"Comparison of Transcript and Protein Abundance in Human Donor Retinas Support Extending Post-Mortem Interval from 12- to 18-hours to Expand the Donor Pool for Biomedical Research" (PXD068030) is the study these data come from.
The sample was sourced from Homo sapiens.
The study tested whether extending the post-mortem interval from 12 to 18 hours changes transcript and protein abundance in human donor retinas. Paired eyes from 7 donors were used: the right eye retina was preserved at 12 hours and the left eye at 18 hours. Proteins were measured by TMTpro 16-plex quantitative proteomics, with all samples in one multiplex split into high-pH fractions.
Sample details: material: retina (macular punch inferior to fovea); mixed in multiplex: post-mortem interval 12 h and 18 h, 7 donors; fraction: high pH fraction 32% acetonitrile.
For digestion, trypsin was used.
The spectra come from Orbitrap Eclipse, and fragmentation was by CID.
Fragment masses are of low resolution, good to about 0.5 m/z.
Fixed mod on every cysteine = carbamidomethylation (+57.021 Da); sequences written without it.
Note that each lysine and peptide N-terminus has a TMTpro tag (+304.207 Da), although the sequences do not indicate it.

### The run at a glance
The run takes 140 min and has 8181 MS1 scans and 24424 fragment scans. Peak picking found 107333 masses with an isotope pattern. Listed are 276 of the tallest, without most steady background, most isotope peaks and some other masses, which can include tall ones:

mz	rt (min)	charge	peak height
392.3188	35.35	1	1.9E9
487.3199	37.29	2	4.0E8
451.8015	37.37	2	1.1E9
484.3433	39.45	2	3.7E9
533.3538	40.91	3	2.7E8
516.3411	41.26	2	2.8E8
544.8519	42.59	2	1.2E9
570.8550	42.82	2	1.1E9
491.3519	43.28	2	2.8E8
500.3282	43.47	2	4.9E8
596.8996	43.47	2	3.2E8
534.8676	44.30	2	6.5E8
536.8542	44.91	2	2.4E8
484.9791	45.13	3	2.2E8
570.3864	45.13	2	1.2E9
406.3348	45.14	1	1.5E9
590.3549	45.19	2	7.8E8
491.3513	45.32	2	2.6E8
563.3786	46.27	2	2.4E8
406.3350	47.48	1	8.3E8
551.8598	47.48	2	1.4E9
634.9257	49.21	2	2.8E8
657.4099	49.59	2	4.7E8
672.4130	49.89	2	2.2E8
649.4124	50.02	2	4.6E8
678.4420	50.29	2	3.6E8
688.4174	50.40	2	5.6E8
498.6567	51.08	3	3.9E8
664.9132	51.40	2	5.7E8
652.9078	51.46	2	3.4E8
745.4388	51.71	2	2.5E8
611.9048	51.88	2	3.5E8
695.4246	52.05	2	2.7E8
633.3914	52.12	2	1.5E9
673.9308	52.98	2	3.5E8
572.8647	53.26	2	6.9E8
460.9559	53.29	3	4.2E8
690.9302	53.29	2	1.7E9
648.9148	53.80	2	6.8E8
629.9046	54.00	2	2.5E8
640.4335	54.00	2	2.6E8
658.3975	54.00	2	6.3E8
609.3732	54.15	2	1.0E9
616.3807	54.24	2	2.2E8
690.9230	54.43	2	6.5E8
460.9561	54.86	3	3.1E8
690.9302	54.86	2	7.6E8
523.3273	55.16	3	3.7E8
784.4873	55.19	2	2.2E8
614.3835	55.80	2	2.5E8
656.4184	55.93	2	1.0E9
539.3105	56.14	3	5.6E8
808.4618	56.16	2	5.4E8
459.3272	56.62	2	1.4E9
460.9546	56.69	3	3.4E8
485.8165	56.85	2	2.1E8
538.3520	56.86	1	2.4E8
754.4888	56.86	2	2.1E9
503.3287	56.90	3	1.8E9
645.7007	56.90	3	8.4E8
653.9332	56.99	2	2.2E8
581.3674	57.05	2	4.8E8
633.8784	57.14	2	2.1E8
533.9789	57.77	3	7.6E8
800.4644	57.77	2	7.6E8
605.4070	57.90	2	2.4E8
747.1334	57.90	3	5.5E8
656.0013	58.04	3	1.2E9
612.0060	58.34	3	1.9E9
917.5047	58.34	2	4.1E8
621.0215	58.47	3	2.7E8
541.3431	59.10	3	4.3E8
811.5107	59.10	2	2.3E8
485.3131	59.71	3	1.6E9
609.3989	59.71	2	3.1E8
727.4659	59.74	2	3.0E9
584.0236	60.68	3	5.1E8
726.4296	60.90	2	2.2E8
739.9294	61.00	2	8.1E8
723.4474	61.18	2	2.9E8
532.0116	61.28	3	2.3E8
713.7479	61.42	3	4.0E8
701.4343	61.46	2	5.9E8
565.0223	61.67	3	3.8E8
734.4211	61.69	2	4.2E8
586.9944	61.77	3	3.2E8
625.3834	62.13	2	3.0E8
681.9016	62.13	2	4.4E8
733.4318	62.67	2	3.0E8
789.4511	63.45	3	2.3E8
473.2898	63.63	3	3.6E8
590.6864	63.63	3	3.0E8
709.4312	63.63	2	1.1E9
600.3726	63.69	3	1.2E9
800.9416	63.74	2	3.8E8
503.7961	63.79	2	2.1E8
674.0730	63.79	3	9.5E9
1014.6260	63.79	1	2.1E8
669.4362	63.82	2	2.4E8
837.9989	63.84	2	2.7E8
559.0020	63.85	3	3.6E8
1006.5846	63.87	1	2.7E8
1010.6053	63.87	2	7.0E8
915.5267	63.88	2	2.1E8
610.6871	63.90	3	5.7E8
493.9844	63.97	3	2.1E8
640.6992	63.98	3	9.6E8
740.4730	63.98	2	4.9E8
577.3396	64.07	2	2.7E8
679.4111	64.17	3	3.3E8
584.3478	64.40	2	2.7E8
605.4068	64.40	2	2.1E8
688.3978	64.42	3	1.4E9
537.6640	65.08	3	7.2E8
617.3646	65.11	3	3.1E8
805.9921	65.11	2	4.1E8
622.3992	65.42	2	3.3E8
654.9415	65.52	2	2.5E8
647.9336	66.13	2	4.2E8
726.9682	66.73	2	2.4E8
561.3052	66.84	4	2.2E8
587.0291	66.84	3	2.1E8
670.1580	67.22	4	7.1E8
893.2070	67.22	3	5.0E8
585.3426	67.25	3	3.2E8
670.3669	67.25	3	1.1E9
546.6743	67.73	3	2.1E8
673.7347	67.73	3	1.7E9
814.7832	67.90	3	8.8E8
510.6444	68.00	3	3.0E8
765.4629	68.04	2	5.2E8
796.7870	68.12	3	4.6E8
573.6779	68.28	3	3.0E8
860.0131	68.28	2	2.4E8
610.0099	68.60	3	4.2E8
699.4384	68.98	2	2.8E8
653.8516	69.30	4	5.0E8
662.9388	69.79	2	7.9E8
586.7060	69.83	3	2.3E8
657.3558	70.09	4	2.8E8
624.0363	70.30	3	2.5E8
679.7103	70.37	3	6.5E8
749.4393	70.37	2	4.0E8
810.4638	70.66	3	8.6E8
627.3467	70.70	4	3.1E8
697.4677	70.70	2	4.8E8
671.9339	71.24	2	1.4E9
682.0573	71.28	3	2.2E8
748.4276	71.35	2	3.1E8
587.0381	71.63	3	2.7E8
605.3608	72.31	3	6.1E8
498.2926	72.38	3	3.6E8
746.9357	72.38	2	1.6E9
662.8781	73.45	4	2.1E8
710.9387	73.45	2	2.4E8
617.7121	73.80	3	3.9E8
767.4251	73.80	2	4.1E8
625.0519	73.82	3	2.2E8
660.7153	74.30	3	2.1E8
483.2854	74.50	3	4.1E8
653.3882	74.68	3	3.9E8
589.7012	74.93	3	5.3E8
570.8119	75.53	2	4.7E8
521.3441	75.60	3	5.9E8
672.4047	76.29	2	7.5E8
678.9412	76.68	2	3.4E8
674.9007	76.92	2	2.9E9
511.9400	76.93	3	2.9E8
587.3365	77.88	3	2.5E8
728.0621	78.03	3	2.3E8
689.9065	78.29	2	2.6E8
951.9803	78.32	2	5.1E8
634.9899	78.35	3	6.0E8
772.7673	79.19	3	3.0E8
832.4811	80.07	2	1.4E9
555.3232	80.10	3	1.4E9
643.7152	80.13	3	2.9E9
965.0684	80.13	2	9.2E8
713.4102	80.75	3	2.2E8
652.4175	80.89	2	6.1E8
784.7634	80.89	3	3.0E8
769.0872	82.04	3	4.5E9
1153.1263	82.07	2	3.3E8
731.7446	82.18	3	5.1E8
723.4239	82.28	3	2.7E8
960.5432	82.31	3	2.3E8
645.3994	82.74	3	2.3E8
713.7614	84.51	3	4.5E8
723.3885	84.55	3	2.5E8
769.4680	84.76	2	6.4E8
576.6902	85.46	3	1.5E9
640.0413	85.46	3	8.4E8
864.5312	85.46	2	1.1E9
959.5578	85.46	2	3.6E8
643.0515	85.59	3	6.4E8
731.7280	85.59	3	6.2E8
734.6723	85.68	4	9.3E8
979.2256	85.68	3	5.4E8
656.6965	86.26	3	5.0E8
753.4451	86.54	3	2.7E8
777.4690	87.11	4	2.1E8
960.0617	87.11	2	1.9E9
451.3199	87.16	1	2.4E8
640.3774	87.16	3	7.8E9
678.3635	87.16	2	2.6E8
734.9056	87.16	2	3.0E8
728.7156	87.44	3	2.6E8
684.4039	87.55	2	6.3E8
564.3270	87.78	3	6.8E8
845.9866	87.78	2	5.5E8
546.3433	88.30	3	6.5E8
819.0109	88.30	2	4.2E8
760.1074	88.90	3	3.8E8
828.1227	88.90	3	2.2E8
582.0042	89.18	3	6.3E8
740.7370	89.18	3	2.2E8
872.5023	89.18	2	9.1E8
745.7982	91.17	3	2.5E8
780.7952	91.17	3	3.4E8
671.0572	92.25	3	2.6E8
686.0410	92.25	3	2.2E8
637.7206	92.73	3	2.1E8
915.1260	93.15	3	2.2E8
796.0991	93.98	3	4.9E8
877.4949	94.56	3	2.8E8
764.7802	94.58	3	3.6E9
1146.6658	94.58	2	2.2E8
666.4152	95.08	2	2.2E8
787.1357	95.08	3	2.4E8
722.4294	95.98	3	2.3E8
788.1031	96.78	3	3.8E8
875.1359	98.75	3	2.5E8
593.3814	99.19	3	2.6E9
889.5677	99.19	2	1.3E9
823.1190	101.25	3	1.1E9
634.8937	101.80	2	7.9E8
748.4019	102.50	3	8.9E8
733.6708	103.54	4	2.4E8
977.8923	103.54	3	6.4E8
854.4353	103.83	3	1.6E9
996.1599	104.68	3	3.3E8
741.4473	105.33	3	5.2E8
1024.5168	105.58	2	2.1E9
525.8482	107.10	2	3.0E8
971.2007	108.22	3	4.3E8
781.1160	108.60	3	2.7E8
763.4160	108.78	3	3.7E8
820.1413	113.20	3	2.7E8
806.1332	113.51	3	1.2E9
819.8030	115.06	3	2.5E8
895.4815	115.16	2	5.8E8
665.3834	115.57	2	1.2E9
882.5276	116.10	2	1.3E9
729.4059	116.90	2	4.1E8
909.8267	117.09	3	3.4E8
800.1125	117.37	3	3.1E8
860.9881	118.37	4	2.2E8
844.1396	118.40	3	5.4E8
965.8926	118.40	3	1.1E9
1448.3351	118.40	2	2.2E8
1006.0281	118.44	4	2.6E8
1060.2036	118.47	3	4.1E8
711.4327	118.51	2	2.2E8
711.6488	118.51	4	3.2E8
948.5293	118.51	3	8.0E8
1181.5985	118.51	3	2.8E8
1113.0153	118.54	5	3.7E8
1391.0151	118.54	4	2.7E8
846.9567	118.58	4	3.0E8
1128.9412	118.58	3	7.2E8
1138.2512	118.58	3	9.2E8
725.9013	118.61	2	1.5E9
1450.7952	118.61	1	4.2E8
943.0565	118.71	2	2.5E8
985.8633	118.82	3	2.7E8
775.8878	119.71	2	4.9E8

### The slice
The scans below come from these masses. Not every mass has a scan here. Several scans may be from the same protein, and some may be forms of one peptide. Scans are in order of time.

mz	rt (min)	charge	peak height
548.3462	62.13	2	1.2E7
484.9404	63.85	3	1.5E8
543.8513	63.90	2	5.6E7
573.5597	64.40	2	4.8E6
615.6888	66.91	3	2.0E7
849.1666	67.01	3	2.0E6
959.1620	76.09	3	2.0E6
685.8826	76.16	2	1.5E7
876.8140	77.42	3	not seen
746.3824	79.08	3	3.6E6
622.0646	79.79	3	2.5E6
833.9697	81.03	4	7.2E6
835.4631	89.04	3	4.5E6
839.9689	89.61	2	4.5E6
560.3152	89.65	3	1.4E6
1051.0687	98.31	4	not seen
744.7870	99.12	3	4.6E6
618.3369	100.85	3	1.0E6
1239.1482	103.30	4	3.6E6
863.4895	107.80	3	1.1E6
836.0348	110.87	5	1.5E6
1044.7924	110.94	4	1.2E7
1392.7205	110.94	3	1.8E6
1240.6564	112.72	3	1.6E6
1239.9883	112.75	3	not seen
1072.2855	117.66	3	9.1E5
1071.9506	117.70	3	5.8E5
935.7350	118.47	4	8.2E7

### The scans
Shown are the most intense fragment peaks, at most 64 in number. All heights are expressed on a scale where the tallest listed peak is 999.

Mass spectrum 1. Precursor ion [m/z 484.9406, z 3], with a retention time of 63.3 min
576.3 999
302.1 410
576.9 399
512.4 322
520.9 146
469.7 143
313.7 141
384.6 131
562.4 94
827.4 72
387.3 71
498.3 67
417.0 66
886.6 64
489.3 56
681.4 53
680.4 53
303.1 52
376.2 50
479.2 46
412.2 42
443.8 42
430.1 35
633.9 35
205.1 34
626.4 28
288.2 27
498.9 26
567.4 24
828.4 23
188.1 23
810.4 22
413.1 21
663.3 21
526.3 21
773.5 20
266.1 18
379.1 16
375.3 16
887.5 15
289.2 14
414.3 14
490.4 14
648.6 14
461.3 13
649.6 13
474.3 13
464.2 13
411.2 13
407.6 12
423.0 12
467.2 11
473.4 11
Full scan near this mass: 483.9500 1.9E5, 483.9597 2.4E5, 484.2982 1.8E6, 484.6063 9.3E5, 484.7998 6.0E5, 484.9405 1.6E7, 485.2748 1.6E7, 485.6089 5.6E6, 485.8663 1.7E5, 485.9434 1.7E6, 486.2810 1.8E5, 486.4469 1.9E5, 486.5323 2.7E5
Likeliest peptide: AIHFIHQPW
How sure: confident
From: Retinaldehyde-binding protein 1 (RLBP1, P12271)
Peak labels:
205.1	y1
302.1	y2
430.1	y3
680.4	y5
827.4	y6
376.2	b1
489.3	b2
626.4	b3
313.7	b3++
773.5	b4
387.3	b4++
886.6	b5
443.8	b5++
512.4	b6++
576.3	b7++
384.6	b7+++
412.2	y3-H2O
663.3	y5-NH3
810.4	y6-NH3
490.4	b2 13C
828.4	y6 13C
887.5	b5 13C

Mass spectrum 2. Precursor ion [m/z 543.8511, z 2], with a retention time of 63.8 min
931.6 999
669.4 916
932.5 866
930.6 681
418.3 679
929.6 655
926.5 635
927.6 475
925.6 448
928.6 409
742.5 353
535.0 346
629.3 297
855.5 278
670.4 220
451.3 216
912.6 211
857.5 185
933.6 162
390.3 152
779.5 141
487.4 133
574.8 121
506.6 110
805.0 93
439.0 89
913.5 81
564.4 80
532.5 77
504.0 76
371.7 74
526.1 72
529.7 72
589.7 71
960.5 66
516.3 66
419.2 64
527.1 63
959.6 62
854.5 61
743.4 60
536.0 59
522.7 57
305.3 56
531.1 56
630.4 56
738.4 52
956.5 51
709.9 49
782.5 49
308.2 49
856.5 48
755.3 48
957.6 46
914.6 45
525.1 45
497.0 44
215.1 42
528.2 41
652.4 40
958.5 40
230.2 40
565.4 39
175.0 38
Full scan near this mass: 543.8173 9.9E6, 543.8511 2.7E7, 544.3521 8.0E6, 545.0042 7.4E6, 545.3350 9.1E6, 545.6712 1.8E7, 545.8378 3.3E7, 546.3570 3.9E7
Likeliest peptide: LPNLLGR
How sure: likely
From: Sorting and assembly machinery component 50 homolog (SAMM50, Q9Y512), if the peptide is right
Peak labels:
175.0	y1
669.4	y6
418.3	b1
629.3	b3
742.5	b4
855.5	b5
912.6	b6
215.1	y2-NH3
652.4	y6-NH3
390.3	a1
487.4	a2
535.0	precursor-H2O++
419.2	b1 13C
630.4	b3 13C
670.4	y6 13C
743.4	b4 13C
856.5	b5 13C
913.5	b6 13C

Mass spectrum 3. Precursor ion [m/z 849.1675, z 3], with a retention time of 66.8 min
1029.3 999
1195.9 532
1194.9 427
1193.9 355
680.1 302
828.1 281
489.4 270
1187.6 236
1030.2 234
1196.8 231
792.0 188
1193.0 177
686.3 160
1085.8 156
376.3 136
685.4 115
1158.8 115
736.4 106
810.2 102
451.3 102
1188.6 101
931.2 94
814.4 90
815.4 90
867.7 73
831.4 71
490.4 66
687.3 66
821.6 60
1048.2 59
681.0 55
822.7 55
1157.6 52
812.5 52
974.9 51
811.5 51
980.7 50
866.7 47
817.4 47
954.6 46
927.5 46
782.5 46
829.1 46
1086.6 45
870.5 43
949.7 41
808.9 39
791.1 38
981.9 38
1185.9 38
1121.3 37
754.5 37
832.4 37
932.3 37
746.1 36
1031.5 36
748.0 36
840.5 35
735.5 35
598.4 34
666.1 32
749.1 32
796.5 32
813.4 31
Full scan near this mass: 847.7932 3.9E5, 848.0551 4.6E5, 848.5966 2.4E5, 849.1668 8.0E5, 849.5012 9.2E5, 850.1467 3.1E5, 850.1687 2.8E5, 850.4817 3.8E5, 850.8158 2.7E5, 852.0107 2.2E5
Likeliest peptide: ALPPEGGKPYLESFK
How sure: confident
From: Reticulon-4 (RTN4, Q9NQC3)
Peak labels:
451.3	y1
598.4	y2
685.4	y3
814.4	y4
927.5	y5
1187.6	y7
867.7	y10++
980.7	y12++
1029.3	y13++
1085.8	y14++
376.3	b1
489.4	b2
812.5	b5
680.1	b8++
810.2	b10++
866.7	b11++
931.2	b12++
1048.2	b14++
796.5	y4-H2O
490.4	b2 13C
813.4	b5 13C
1188.6	y7 13C

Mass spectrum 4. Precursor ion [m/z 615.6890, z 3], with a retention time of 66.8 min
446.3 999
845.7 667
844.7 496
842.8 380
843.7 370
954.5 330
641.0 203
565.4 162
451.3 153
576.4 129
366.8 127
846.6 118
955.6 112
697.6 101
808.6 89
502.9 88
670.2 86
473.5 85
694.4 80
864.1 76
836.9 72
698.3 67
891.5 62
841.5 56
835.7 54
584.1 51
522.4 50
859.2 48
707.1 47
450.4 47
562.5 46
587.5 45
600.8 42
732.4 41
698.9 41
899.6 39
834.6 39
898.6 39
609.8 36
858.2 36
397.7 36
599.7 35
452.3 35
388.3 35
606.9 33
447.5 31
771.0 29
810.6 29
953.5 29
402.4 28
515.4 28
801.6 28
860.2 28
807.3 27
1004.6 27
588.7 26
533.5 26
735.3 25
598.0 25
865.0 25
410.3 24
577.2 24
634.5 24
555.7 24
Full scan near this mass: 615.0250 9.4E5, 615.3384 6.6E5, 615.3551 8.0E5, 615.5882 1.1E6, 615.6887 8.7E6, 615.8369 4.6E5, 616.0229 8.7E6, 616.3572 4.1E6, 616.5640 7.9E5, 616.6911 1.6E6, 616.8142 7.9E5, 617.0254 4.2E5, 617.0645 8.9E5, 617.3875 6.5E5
Likeliest peptide: RAPFDLFENK
How sure: confident
From: Heat shock protein HSP 90-beta (HSP90AB1, P08238) (or a close relative)
Peak labels:
451.3	y1
565.4	y2
694.4	y3
841.5	y4
954.5	y5
891.5	b5
446.3	b5++
1004.6	b6
502.9	b6++
576.4	b7++
641.0	b8++
697.6	b9++
452.3	y1 13C
955.6	y5 13C

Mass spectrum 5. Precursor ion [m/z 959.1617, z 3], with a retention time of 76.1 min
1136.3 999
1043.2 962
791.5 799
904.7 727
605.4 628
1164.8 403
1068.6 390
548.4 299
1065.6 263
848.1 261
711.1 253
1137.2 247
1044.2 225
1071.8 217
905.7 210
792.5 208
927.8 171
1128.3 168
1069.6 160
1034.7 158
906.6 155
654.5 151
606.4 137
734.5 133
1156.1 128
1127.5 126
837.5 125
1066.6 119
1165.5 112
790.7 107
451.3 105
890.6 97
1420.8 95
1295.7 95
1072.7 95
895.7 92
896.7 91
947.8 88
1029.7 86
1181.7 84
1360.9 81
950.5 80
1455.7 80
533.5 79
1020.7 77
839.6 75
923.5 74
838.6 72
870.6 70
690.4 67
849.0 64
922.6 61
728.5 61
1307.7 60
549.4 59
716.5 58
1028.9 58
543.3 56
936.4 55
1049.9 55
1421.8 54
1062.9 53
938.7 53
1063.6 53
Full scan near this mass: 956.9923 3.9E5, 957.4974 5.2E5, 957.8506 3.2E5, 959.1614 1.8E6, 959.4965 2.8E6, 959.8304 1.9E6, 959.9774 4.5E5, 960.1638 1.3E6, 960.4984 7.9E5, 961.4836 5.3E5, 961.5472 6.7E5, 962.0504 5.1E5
Likeliest peptide: THFFLN[+0.9840]AGNLCNLNYGEGPK
How sure: likely
Next best: THFFLNAGN[+0.9840]LCNLNYGEGPK [unlikely]
From: Sorting and assembly machinery component 50 homolog (SAMM50, Q9Y512)
Peak labels for the leading candidate:
451.3	y1
548.4	y2
605.4	y3
734.5	y4
791.5	y5
1068.6	y7
1181.7	y8
1295.7	y9
1455.7	y10
728.5	y10++
870.6	y13++
543.3	b2
690.4	b3
837.5	b4
950.5	b5
1065.6	b6
533.5	b6++
1307.7	b9
654.5	b9++
1420.8	b10
711.1	b10++
848.1	b12++
904.7	b13++
1043.2	b15++
1071.8	b16++
1136.3	b17++
1164.8	b18++
716.5	y4-H2O
936.4	y6-H2O
922.6	a5
549.4	y2 13C
606.4	y3 13C
792.5	y5 13C
838.6	b4 13C
1066.6	b6 13C
1069.6	y7 13C
1421.8	b10 13C

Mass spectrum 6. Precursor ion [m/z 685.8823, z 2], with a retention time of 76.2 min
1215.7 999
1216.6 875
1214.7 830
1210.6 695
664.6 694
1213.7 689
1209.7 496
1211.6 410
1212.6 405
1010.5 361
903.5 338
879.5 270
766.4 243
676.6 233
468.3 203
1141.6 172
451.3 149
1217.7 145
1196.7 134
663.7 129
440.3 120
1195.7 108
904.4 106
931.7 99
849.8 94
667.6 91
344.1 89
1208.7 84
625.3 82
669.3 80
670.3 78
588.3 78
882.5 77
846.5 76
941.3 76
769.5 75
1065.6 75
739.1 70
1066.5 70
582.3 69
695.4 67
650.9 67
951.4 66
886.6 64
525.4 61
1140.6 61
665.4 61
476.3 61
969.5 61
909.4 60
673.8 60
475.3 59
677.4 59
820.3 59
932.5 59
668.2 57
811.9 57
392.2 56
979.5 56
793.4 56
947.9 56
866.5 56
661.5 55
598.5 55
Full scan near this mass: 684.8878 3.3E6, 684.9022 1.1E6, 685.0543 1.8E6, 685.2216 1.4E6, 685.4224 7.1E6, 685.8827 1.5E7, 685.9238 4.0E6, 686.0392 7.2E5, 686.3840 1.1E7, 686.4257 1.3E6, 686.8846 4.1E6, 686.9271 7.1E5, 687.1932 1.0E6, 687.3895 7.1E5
Likeliest peptide: YGGIALMWR
How sure: confident
From: 6-phosphogluconate dehydrogenase, decarboxylating (PGD, P52209)
Peak labels:
846.5	y7
903.5	y8
468.3	b1
525.4	b2
582.3	b3
695.4	b4
766.4	b5
879.5	b6
1010.5	b7
1196.7	b8
344.1	y2-NH3
475.3	y3-NH3
588.3	y4-NH3
440.3	a1
904.4	y8 13C

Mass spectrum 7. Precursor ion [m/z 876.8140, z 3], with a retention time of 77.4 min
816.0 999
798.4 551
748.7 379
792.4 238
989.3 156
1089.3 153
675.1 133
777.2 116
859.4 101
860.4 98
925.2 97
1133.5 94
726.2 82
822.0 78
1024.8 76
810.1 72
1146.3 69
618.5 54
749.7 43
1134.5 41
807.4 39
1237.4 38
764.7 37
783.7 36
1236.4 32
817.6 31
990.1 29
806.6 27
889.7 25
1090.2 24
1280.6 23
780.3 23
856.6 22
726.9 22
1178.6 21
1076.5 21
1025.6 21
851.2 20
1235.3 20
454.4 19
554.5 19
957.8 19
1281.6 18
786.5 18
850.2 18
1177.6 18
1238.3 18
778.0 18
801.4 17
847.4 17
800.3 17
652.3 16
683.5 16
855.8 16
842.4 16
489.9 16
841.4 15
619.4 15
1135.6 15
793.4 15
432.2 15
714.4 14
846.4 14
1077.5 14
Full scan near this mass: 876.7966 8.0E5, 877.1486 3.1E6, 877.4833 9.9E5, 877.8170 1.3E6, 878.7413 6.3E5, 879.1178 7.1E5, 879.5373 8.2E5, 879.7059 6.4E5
Likeliest peptide: KAVAEQLFGPQAQAENTAF
How sure: confident
From: Retinaldehyde-binding protein 1 (RLBP1, P12271)
Peak labels:
780.3	y7
851.2	y8
1076.5	y10
1133.5	y11
1280.6	y12
618.5	b6++
675.1	b7++
748.7	b8++
777.2	b9++
925.2	b12++
989.3	b13++
1024.8	b14++
1089.3	b15++
1146.3	b16++
1077.5	y10 13C
1134.5	y11 13C
1281.6	y12 13C

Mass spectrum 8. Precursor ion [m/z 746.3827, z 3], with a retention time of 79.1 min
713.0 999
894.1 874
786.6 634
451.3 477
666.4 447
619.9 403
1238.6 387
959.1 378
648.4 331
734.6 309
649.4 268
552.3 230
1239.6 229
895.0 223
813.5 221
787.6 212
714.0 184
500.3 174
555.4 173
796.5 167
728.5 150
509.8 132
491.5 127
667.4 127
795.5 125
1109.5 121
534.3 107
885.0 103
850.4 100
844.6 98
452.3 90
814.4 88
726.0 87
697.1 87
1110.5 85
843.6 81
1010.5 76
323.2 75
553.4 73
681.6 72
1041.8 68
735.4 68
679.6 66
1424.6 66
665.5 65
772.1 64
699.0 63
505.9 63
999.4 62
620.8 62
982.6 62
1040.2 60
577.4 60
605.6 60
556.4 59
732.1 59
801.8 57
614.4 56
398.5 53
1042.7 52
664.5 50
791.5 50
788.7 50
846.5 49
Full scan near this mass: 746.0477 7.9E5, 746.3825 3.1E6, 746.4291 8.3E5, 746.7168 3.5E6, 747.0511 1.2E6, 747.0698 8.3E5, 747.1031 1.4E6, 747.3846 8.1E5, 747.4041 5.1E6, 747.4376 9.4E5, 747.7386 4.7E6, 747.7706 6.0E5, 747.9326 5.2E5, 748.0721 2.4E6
Likeliest peptide: NSASWCVEWFNTK
How sure: confident
From: E3 ubiquitin/ISG15 ligase TRIM25 (TRIM25, Q14258)
Peak labels:
451.3	y1
552.3	y2
666.4	y3
813.5	y4
500.3	y5++
614.4	y7++
577.4	b3
664.5	b4
850.4	b5
1010.5	b6
505.9	b6++
1109.5	b7
555.4	b7++
1238.6	b8
619.9	b8++
1424.6	b9
713.0	b9++
786.6	b10++
843.6	b11++
894.1	b12++
534.3	y2-H2O
648.4	y3-H2O
795.5	y4-H2O
796.5	y4-NH3
885.0	b12-H2O++
452.3	y1 13C
553.4	y2 13C
667.4	y3 13C
814.4	y4 13C
1110.5	b7 13C
1239.6	b8 13C

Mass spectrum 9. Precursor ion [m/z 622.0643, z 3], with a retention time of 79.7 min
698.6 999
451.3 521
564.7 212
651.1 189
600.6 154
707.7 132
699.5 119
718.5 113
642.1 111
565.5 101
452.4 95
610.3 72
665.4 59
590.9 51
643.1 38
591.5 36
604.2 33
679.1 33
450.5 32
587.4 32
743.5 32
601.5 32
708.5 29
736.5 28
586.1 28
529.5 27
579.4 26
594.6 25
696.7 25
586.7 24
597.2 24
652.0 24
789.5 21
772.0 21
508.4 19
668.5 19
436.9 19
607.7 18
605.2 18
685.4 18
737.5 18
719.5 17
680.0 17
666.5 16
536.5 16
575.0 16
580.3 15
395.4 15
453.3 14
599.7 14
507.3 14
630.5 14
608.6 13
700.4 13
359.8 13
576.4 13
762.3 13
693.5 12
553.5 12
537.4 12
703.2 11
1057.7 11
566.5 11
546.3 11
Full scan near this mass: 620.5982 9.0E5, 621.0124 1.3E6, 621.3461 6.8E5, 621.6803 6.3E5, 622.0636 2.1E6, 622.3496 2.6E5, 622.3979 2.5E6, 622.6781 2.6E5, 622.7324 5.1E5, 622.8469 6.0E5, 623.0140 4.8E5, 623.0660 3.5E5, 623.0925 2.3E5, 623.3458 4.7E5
Likeliest peptide: LLVLEGQAATLK
How sure: confident
From: Leucine-rich repeat and fibronectin type-III domain-containing protein 2 (LRFN2, Q9ULH4)
Peak labels:
451.3	y1
665.4	y3
736.5	y4
743.5	b4
529.5	b7++
600.6	b9++
651.1	b10++
707.7	b11++
718.5	y4-H2O
789.5	y5-H2O
591.5	b9-H2O++
642.1	b10-H2O++
698.6	b11-H2O++
564.7	b8++ or y2
452.4	y1 13C
666.5	y3 13C
719.5	y4-H2O 13C

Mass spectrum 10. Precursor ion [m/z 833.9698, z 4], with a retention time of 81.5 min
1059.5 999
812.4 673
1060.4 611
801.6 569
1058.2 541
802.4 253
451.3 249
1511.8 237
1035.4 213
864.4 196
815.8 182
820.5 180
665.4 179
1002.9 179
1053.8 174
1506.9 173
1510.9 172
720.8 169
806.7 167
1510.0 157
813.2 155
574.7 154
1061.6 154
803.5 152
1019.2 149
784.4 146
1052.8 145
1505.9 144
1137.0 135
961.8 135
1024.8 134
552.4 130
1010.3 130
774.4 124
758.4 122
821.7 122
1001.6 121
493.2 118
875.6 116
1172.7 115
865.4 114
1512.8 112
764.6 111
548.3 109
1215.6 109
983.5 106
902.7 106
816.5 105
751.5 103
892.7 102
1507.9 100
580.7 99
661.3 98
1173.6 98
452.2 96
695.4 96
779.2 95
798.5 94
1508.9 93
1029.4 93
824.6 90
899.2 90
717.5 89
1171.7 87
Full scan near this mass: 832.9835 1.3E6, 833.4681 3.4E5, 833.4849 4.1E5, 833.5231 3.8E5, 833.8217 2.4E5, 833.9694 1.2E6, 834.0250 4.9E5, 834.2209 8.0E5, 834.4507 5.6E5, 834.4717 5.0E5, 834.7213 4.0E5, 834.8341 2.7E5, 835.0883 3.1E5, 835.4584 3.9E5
Likeliest peptide: CLELFSELAEDKENYKK
How sure: likely
From: Heat shock protein HSP 90-beta (HSP90AB1, P08238), if the peptide is right
Peak labels:
451.3	y1
983.5	y8++
1019.2	y9++
820.5	b4
806.7	b11++
961.8	b16+++
452.2	y1 13C
821.7	b4 13C

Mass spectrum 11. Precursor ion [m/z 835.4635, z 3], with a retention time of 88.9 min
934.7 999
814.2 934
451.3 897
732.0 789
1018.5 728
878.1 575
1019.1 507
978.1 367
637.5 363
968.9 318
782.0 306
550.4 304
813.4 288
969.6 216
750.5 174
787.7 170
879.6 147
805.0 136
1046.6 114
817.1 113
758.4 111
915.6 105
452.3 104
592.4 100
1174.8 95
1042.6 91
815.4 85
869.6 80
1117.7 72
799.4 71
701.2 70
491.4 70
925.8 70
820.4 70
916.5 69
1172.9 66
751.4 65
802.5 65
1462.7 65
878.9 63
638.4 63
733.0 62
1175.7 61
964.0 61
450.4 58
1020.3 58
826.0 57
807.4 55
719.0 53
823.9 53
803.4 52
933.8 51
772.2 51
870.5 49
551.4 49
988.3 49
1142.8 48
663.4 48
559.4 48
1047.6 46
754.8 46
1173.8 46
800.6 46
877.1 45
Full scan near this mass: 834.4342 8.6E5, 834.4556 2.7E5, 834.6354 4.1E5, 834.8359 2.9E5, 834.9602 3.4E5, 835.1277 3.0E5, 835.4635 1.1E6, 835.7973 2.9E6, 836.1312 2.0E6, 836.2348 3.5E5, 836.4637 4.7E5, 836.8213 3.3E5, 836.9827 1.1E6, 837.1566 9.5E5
Likeliest peptide: SVTPLLMACNAYELSVK
How sure: confident
From: SURP and G-patch domain-containing protein 2 (SUGP2, Q8IX01)
Peak labels:
451.3	y1
550.4	y2
637.5	y3
750.5	y4
879.6	y5
1042.6	y6
491.4	b2
592.4	b3
802.5	b5
915.6	b6
1046.6	b7
1117.7	b8
559.4	b8++
1462.7	b11
732.0	b11++
813.4	b12++
878.1	b13++
934.7	b14++
978.1	b15++
968.9	b15-H2O++
1018.5	b16-H2O++
452.3	y1 13C
551.4	y2 13C
638.4	y3 13C
751.4	y4 13C
916.5	b6 13C
1047.6	b7 13C

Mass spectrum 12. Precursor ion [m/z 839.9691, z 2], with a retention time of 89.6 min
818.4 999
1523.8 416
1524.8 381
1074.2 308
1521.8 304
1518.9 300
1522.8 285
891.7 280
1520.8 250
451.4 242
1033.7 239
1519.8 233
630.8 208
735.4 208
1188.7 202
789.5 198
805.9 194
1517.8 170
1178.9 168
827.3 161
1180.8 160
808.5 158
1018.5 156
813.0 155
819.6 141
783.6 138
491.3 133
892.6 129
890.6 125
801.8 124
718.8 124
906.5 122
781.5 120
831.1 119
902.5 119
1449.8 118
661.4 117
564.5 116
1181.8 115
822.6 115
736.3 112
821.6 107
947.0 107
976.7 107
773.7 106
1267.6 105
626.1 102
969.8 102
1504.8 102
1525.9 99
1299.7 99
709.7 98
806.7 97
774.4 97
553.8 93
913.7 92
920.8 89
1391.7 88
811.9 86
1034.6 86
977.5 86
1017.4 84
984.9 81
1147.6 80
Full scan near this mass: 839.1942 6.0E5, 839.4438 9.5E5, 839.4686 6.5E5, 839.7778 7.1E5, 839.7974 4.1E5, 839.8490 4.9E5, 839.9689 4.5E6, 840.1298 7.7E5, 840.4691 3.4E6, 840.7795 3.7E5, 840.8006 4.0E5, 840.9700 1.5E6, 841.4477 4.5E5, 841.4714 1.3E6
Likeliest peptide: GEGLQLMNLMLR
How sure: probable
From: Beta-catenin-like protein 1 (CTNNBL1, Q8WYA6)
Peak labels:
890.6	y7
1018.5	y8
1188.7	y10
491.3	b2
661.4	b4
789.5	b5
902.5	b6
1033.7	b7
1147.6	b8
1391.7	b10
1504.8	b11
831.1	precursor-H2O++
1034.6	b7 13C

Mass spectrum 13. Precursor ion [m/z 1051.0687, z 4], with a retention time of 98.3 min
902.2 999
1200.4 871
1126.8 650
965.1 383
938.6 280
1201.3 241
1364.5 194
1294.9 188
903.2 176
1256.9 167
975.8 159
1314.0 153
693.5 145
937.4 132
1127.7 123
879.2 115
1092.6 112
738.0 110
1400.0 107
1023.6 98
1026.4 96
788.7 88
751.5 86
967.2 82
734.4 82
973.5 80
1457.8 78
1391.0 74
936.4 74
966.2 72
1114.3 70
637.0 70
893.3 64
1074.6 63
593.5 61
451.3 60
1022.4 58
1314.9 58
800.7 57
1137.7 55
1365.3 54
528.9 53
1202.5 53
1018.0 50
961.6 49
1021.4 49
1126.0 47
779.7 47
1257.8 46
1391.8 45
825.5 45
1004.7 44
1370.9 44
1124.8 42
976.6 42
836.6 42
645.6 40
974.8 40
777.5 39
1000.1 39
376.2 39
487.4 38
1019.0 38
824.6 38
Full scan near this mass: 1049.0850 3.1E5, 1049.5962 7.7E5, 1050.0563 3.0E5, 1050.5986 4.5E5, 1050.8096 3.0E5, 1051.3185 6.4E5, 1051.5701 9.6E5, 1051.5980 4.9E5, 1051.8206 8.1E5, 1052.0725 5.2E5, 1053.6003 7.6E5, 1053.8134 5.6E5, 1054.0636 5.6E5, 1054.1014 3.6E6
Likeliest peptide: APFNPAATESIATNIFPLLGDPTSENKTDEK
How sure: confident
From: Reticulon-4 (RTN4, Q9NQC3)
Peak labels:
451.3	y1
879.2	y10++
965.1	y12++
1126.8	y15++
751.5	y15+++
1200.4	y16++
1256.9	y17++
1314.0	y18++
1364.5	y19++
1400.0	y20++
376.2	b1
734.4	b4
973.5	b7
1074.6	b8
738.0	b12++
788.7	b13++
902.2	b15++
975.8	b16++
1457.8	b12-NH3

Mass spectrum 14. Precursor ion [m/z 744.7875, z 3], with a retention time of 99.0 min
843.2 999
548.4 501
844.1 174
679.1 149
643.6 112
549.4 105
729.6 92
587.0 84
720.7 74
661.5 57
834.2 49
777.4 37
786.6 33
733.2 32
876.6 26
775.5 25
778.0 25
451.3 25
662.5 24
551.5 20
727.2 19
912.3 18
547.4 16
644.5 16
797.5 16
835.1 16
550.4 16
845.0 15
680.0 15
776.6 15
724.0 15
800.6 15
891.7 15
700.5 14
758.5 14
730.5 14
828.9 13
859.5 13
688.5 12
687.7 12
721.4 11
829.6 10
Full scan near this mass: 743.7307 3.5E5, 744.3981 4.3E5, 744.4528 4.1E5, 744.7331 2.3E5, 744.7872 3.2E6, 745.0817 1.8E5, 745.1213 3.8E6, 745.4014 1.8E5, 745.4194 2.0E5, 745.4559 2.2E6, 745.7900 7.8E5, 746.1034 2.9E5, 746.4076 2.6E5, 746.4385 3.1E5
Likeliest peptide: EVNLVELALATNIPK
How sure: probable
From: TAF6-like RNA polymerase II p300/CBP-associated factor-associated factor 65 kDa subunit 6L (TAF6L, Q9Y6J9)
Peak labels:
451.3	y1
548.4	y2
661.5	y3
775.5	y4
876.6	y5
587.0	b8++
643.6	b9++
679.1	b10++
729.6	b11++
786.6	b12++
843.2	b13++
720.7	b11-H2O++
777.4	b12-H2O++
549.4	y2 13C
662.5	y3 13C
776.6	y4 13C

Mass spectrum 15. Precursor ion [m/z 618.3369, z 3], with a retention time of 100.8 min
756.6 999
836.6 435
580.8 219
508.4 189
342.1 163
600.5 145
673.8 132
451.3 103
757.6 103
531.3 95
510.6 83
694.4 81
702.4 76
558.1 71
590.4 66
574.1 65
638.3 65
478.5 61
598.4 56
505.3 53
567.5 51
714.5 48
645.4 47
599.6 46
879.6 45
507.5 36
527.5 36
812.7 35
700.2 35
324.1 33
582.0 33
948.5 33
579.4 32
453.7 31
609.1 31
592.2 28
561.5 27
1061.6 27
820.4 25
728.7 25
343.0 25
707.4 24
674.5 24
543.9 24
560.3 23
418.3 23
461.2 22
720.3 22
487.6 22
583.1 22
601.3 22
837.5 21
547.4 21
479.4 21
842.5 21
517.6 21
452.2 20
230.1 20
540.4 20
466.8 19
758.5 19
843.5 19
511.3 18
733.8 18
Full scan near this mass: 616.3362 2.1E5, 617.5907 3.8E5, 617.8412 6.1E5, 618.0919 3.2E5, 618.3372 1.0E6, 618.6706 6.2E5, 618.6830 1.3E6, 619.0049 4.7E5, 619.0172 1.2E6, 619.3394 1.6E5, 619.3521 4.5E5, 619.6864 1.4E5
Likeliest peptide: LDAGLFVLQHICY
How sure: confident
From: Beta-catenin-like protein 1 (CTNNBL1, Q8WYA6)
Peak labels:
342.1	y2
592.2	y4
720.3	y5
418.3	b1
510.6	b7++
567.5	b8++
756.6	b11++
836.6	b12++
324.1	y2-H2O
505.3	a2

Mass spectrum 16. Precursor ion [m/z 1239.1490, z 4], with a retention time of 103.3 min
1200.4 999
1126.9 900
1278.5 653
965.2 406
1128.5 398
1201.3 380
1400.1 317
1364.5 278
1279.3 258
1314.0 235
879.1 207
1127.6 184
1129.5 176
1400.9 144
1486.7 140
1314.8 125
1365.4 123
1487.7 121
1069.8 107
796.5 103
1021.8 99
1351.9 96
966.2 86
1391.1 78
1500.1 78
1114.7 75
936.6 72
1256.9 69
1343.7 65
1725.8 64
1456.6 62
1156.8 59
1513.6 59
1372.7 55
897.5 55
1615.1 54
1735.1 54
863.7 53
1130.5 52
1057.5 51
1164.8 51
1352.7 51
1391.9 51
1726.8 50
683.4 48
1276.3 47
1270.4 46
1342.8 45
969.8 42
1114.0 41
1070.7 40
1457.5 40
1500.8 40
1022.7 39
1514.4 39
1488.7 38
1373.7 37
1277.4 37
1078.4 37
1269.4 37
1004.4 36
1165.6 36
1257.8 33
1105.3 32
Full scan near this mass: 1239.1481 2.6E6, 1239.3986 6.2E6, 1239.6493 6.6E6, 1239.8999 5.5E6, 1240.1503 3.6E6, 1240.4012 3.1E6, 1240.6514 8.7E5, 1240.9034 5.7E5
Against scan 13, this peptide measures about 752.32 Da heavier. Shared peaks include that scan's y10++, y12++, y15++, y16++, y18++, y19++ and y20++. Moved by the same mass, divided by the ion's charge: that scan's b1 to 1128.5 (b8 here), b4 to 1486.7 (b11 here), b7 to 1725.8 (b14 here), b12++ to 1114.0 (b19++ here), b13++ to 1164.8 (b20++ here).
Likeliest peptide: SGAYITCAPFNPAATESIATNIFPLLGDPTSENKTDEK
How sure: confident
From: Reticulon-4 (RTN4, Q9NQC3)
Peak labels:
879.1	y10++
936.6	y11++
965.2	y12++
1021.8	y13++
1126.9	y15++
1200.4	y16++
1314.0	y18++
1364.5	y19++
1400.1	y20++
1500.1	y22++
1615.1	y24++
683.4	b4
897.5	b6
1057.5	b7
1128.5	b8
1372.7	b10
1486.7	b11
1725.8	b14
1114.0	b19++
1164.8	b20++
1278.5	b22++
1351.9	b23++
796.5	y4 or b5
1129.5	b8 13C
1373.7	b10 13C
1487.7	b11 13C
1726.8	b14 13C

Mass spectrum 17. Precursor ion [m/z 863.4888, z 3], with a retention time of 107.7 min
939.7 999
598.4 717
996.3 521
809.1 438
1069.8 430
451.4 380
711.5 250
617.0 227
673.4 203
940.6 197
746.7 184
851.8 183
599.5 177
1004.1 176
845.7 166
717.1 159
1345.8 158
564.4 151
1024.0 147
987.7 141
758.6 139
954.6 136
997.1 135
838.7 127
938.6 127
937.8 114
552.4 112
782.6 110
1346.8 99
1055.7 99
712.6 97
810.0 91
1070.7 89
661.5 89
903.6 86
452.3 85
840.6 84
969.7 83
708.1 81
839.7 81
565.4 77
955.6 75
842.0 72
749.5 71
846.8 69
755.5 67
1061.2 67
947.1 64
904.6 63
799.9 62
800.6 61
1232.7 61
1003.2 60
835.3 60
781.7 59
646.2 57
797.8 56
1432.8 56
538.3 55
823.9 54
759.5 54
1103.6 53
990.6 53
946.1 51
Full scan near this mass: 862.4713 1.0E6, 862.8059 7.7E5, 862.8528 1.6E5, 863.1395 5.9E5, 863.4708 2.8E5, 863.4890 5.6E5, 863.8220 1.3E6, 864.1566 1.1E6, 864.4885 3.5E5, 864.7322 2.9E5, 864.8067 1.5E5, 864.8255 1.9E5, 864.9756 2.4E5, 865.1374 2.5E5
Likeliest peptide: ALCLDLLELSTTNEIFK
How sure: confident
From: Utrophin (UTRN, P46939)
Peak labels:
451.4	y1
598.4	y2
711.5	y3
840.6	y4
954.6	y5
1055.7	y6
799.9	y11++
990.6	b6
1103.6	b7
552.4	b7++
1232.7	b8
617.0	b8++
1345.8	b9
673.4	b9++
1432.8	b10
717.1	b10++
939.7	b14++
996.3	b15++
1069.8	b16++
708.1	b10-H2O++
758.6	b11-H2O++
809.1	b12-H2O++
452.3	y1 13C
599.5	y2 13C
712.6	y3 13C
955.6	y5 13C
1346.8	b9 13C

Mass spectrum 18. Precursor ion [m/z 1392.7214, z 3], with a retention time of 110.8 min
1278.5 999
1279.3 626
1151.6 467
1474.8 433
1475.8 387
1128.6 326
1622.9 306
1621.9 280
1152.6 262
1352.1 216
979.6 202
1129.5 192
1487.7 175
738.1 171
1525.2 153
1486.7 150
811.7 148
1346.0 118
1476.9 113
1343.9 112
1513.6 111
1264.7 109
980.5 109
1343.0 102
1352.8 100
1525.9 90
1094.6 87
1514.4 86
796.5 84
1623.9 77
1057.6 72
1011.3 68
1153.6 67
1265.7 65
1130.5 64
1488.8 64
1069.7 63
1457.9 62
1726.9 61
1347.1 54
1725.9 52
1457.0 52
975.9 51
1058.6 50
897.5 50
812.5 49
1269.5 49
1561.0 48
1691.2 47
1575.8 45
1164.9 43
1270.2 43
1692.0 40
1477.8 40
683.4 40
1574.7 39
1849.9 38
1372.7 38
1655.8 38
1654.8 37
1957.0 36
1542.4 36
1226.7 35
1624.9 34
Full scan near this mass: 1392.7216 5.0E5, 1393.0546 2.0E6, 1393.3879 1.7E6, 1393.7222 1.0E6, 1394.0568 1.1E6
Compared with scan 16, this peptide measures about 777.42 Da lighter. The peaks in common include scan 16's b6, b7, b8, b10, b11, b14, b22++ and b23++. Moved by the same mass, divided by the ion's charge: scan 16's y15++ to 738.1 (y11++ here), y16++ to 811.7 (y12++ here).
Likeliest peptide: SGAYITCAPFNPAATESIATNIFPLLGDPTSENK
How sure: confident
From: Reticulon-4 (RTN4, Q9NQC3)
Peak labels:
979.6	y6
1094.6	y7
1151.6	y8
1264.7	y9
1474.8	y11
738.1	y11++
1621.9	y12
811.7	y12++
1346.0	y23++
1525.2	y26++
683.4	b4
796.5	b5
897.5	b6
1057.6	b7
1128.6	b8
1372.7	b10
1486.7	b11
1654.8	b13
1725.9	b14
1278.5	b22++
1352.1	b23++
1513.6	b26++
1069.7	b18-H2O++
980.5	y6 13C
1129.5	b8 13C
1152.6	y8 13C
1265.7	y9 13C
1475.8	y11 13C
1622.9	y12 13C
1655.8	b13 13C
1726.9	b14 13C

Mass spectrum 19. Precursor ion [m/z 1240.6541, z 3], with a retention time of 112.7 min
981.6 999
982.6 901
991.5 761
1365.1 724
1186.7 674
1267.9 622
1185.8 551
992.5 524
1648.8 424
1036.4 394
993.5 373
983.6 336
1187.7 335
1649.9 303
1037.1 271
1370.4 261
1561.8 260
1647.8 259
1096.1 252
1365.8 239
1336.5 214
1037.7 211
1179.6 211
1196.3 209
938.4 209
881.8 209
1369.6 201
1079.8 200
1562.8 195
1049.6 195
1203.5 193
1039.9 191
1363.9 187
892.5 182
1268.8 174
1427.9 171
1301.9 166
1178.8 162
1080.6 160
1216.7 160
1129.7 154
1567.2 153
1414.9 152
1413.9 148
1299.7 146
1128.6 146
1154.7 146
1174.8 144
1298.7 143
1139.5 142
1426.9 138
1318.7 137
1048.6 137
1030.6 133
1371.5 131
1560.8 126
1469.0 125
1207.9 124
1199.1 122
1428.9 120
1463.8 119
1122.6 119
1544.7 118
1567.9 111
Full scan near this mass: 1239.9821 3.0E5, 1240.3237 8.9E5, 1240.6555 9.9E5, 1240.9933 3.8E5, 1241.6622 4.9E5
Likeliest peptide: LCADGAVGPATN[+0.9840]ESPGIDYVQIGFPPLLSIVSR selected as M+1
How sure: possible
Next best: LCADGAVGPATNESPGIDYVQIGFPPLLSIVSR selected as M+2 [unlikely]; LCADGAVGPATNESPGIDYVQ[+0.9840]IGFPPLLSIVSR selected as M+1 [unlikely]
From: Gem-associated protein 2 (GEMIN2, O14893)
Peak labels for the leading candidate:
981.6	y9
1128.6	y10
1185.8	y11
1298.7	y12
1426.9	y13
1036.4	y19++
1079.8	y20++
1336.5	y25++
1365.1	y26++
892.5	b6
991.5	b7
1048.6	b8
1216.7	b10
1561.8	b13
1648.8	b14
1267.9	b22++
1030.6	b8-H2O
1544.7	b13-NH3
992.5	b7 13C
1562.8	b13 13C
1649.9	b14 13C

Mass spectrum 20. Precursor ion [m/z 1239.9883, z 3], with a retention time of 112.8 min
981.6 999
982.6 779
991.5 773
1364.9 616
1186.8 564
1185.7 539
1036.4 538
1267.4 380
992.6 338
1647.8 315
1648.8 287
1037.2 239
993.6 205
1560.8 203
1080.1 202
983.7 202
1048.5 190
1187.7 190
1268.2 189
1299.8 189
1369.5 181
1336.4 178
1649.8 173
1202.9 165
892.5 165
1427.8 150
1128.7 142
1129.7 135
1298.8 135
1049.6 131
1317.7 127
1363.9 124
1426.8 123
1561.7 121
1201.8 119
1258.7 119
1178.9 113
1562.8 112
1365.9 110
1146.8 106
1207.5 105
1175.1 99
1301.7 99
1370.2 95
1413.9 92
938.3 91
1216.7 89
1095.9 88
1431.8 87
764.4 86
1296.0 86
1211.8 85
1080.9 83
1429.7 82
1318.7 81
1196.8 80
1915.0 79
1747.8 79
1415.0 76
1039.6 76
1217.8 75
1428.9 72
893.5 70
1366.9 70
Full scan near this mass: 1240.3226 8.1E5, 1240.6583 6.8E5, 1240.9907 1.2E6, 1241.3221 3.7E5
Likeliest peptide: LCADGAVGPATNESPGIDYVQIGFPPLLSIVSR
How sure: probable
From: Gem-associated protein 2 (GEMIN2, O14893)
Peak labels:
981.6	y9
1128.7	y10
1185.7	y11
1298.8	y12
1426.8	y13
1036.4	y19++
1413.9	y27++
764.4	b4
892.5	b6
991.5	b7
1048.5	b8
1216.7	b10
1317.7	b11
1431.8	b12
1560.8	b13
1647.8	b14
1915.0	b17
1146.8	b20++
1267.4	b22++
1369.5	b24++
982.6	y9 13C
992.6	b7 13C
1049.6	b8 13C
1217.8	b10 13C
1318.7	b11 13C
1561.7	b13 13C
1648.8	b14 13C

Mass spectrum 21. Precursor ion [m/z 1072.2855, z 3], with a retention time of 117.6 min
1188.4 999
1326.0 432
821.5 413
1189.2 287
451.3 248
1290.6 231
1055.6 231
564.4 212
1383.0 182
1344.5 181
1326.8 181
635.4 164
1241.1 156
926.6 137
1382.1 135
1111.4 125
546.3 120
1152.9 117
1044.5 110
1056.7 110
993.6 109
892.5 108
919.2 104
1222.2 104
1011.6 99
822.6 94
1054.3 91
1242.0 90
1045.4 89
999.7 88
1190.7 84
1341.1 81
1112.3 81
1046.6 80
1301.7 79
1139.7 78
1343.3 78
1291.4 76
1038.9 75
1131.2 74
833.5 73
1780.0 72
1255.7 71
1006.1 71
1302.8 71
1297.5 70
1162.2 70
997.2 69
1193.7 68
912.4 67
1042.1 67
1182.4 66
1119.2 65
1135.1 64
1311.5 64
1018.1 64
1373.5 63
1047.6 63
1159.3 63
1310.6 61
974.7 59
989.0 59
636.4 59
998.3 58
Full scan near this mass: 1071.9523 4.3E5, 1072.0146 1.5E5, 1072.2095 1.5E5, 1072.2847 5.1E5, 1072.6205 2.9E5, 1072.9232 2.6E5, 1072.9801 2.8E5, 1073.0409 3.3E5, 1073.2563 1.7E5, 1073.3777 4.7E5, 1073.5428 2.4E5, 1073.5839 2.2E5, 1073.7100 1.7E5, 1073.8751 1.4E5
Likeliest peptide: LQPGLLEPSELQGLGALEATAWALK selected as M+1
How sure: confident
From: [F-actin]-monooxygenase MICAL1 (MICAL1, Q8TDZ2)
Peak labels:
451.3	y1
564.4	y2
635.4	y3
821.5	y4
892.5	y5
993.6	y6
1193.7	y8
546.3	b2
926.6	b6
1055.6	b7
1780.0	b14
919.2	b15++
1111.4	b19++
1290.6	b22++
1326.0	b23++
1382.1	b24++
1188.4	b21-H2O++
1373.5	b24-H2O++
1152.9	b20-H2O++ or b8
636.4	y3 13C
822.6	y4 13C
1056.7	b7 13C

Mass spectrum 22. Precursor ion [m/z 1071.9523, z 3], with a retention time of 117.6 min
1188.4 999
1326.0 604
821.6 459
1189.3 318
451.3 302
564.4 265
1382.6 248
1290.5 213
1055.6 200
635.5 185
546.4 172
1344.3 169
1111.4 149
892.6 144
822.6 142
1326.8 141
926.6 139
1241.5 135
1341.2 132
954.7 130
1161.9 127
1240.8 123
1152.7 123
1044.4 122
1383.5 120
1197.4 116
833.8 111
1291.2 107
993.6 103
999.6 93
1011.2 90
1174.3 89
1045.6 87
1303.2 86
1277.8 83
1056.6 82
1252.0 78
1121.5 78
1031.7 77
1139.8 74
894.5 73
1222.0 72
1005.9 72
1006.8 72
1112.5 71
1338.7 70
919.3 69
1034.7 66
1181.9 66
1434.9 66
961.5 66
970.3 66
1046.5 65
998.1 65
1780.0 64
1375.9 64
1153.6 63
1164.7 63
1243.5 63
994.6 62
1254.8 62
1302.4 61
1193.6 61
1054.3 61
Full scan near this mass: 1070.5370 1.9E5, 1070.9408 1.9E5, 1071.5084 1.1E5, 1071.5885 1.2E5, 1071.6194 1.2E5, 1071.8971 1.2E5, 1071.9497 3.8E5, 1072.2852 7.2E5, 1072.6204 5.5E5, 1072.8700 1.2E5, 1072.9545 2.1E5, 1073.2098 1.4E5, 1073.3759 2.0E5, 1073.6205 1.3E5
Likeliest peptide: LQPGLLEPSELQGLGALEATAWALK
How sure: confident
From: [F-actin]-monooxygenase MICAL1 (MICAL1, Q8TDZ2)
Peak labels:
451.3	y1
564.4	y2
635.5	y3
821.6	y4
892.6	y5
993.6	y6
1193.6	y8
1434.9	y11
1031.7	y17++
546.4	b2
926.6	b6
1055.6	b7
1152.7	b8
1780.0	b14
919.3	b15++
954.7	b16++
1011.2	b17++
1111.4	b19++
1161.9	b20++
1197.4	b21++
1290.5	b22++
1326.0	b23++
1382.6	b24++
1188.4	b21-H2O++
822.6	y4 13C
994.6	y6 13C
1056.6	b7 13C
1153.6	b8 13C

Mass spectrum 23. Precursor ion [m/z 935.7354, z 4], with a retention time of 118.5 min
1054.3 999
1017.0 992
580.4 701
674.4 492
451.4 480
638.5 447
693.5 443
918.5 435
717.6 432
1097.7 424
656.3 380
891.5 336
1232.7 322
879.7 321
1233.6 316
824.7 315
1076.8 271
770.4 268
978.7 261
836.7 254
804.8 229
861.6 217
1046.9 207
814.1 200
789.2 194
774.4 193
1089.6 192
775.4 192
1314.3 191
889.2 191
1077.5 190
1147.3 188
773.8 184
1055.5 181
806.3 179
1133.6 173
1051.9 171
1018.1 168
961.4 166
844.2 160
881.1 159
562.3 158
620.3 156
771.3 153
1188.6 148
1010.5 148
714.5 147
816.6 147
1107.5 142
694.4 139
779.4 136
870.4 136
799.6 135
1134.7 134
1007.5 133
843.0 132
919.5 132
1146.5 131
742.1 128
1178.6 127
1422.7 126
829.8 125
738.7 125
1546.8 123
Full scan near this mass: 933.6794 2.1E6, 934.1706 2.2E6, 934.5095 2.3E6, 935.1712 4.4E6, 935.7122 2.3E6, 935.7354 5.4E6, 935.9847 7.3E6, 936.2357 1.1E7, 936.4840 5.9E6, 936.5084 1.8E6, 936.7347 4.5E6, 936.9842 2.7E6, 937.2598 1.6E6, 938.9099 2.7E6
Likeliest peptide: NIENWQSQEITFDEILQAYCFILEK
How sure: confident
From: Retinaldehyde-binding protein 1 (RLBP1, P12271)
Peak labels:
451.4	y1
580.4	y2
693.5	y3
806.3	y4
674.4	y8++
738.7	y9++
1046.9	y14++
1097.7	y15++
961.4	b5
1089.6	b6
717.6	b9++
1546.8	b10
824.7	b11++
1076.8	b15++
1232.7	b18++
1314.3	b19++
562.3	y2-H2O
889.2	b12-H2O++
694.4	y3 13C

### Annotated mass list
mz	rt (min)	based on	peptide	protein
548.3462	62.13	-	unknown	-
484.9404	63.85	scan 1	AIHFIHQPW	RLBP1
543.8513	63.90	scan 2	LPNLLGR (uncertain)	SAMM50, if the peptide is right
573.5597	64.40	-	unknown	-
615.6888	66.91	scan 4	RAPFDLFENK	HSP90AB1 (or a close relative)
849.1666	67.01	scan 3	ALPPEGGKPYLESFK	RTN4
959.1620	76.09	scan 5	THFFLN[+0.9840]AGNLCNLNYGEGPK (site uncertain)	SAMM50
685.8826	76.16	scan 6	YGGIALMWR	PGD
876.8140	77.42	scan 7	KAVAEQLFGPQAQAENTAF	RLBP1
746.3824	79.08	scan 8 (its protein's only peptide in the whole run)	NSASWCVEWFNTK	TRIM25 (rests on one peptide)
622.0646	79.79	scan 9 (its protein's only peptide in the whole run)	LLVLEGQAATLK	LRFN2 (rests on one peptide)
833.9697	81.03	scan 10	CLELFSELAEDKENYKK (uncertain)	HSP90AB1, if the peptide is right
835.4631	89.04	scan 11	SVTPLLMACNAYELSVK	SUGP2
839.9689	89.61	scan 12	GEGLQLMNLMLR	CTNNBL1
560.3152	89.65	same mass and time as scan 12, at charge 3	GEGLQLMNLMLR	CTNNBL1
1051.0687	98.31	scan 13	APFNPAATESIATNIFPLLGDPTSENKTDEK	RTN4
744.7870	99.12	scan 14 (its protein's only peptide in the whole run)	EVNLVELALATNIPK	TAF6L (rests on one peptide)
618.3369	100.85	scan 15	LDAGLFVLQHICY	CTNNBL1
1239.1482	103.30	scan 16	SGAYITCAPFNPAATESIATNIFPLLGDPTSENKTDEK	RTN4
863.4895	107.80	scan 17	ALCLDLLELSTTNEIFK	UTRN
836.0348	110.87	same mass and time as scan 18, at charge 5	SGAYITCAPFNPAATESIATNIFPLLGDPTSENK	RTN4
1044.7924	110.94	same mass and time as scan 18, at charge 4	SGAYITCAPFNPAATESIATNIFPLLGDPTSENK	RTN4
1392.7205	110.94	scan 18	SGAYITCAPFNPAATESIATNIFPLLGDPTSENK	RTN4
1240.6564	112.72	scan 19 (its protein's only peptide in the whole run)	LCADGAVGPATN[+0.9840]ESPGIDYVQIGFPPLLSIVSR selected as M+1 (uncertain)	GEMIN2 (rests on one peptide)
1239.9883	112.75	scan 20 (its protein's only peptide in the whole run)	LCADGAVGPATNESPGIDYVQIGFPPLLSIVSR	GEMIN2 (rests on one peptide)
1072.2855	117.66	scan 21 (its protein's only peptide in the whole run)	LQPGLLEPSELQGLGALEATAWALK selected as M+1	MICAL1 (rests on one peptide)
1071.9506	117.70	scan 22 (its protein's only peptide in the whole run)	LQPGLLEPSELQGLGALEATAWALK	MICAL1 (rests on one peptide)
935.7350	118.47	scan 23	NIENWQSQEITFDEILQAYCFILEK	RLBP1

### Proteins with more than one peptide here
- Scans 1, 7 and 23: 3 peptides of Retinaldehyde-binding protein 1 (RLBP1, P12271). These scans cover residues 162-186, 237-245 and 299-317 of its 317 residues.
- Scans 3, 13, 16 and 18: 4 peptides of Reticulon-4 (RTN4, Q9NQC3). These scans cover residues 458-495 and 790-804 of its 1192 residues.
- Scans 12 and 15: 2 peptides of Beta-catenin-like protein 1 (CTNNBL1, Q8WYA6). These scans cover residues 333-344 and 486-498 of its 563 residues.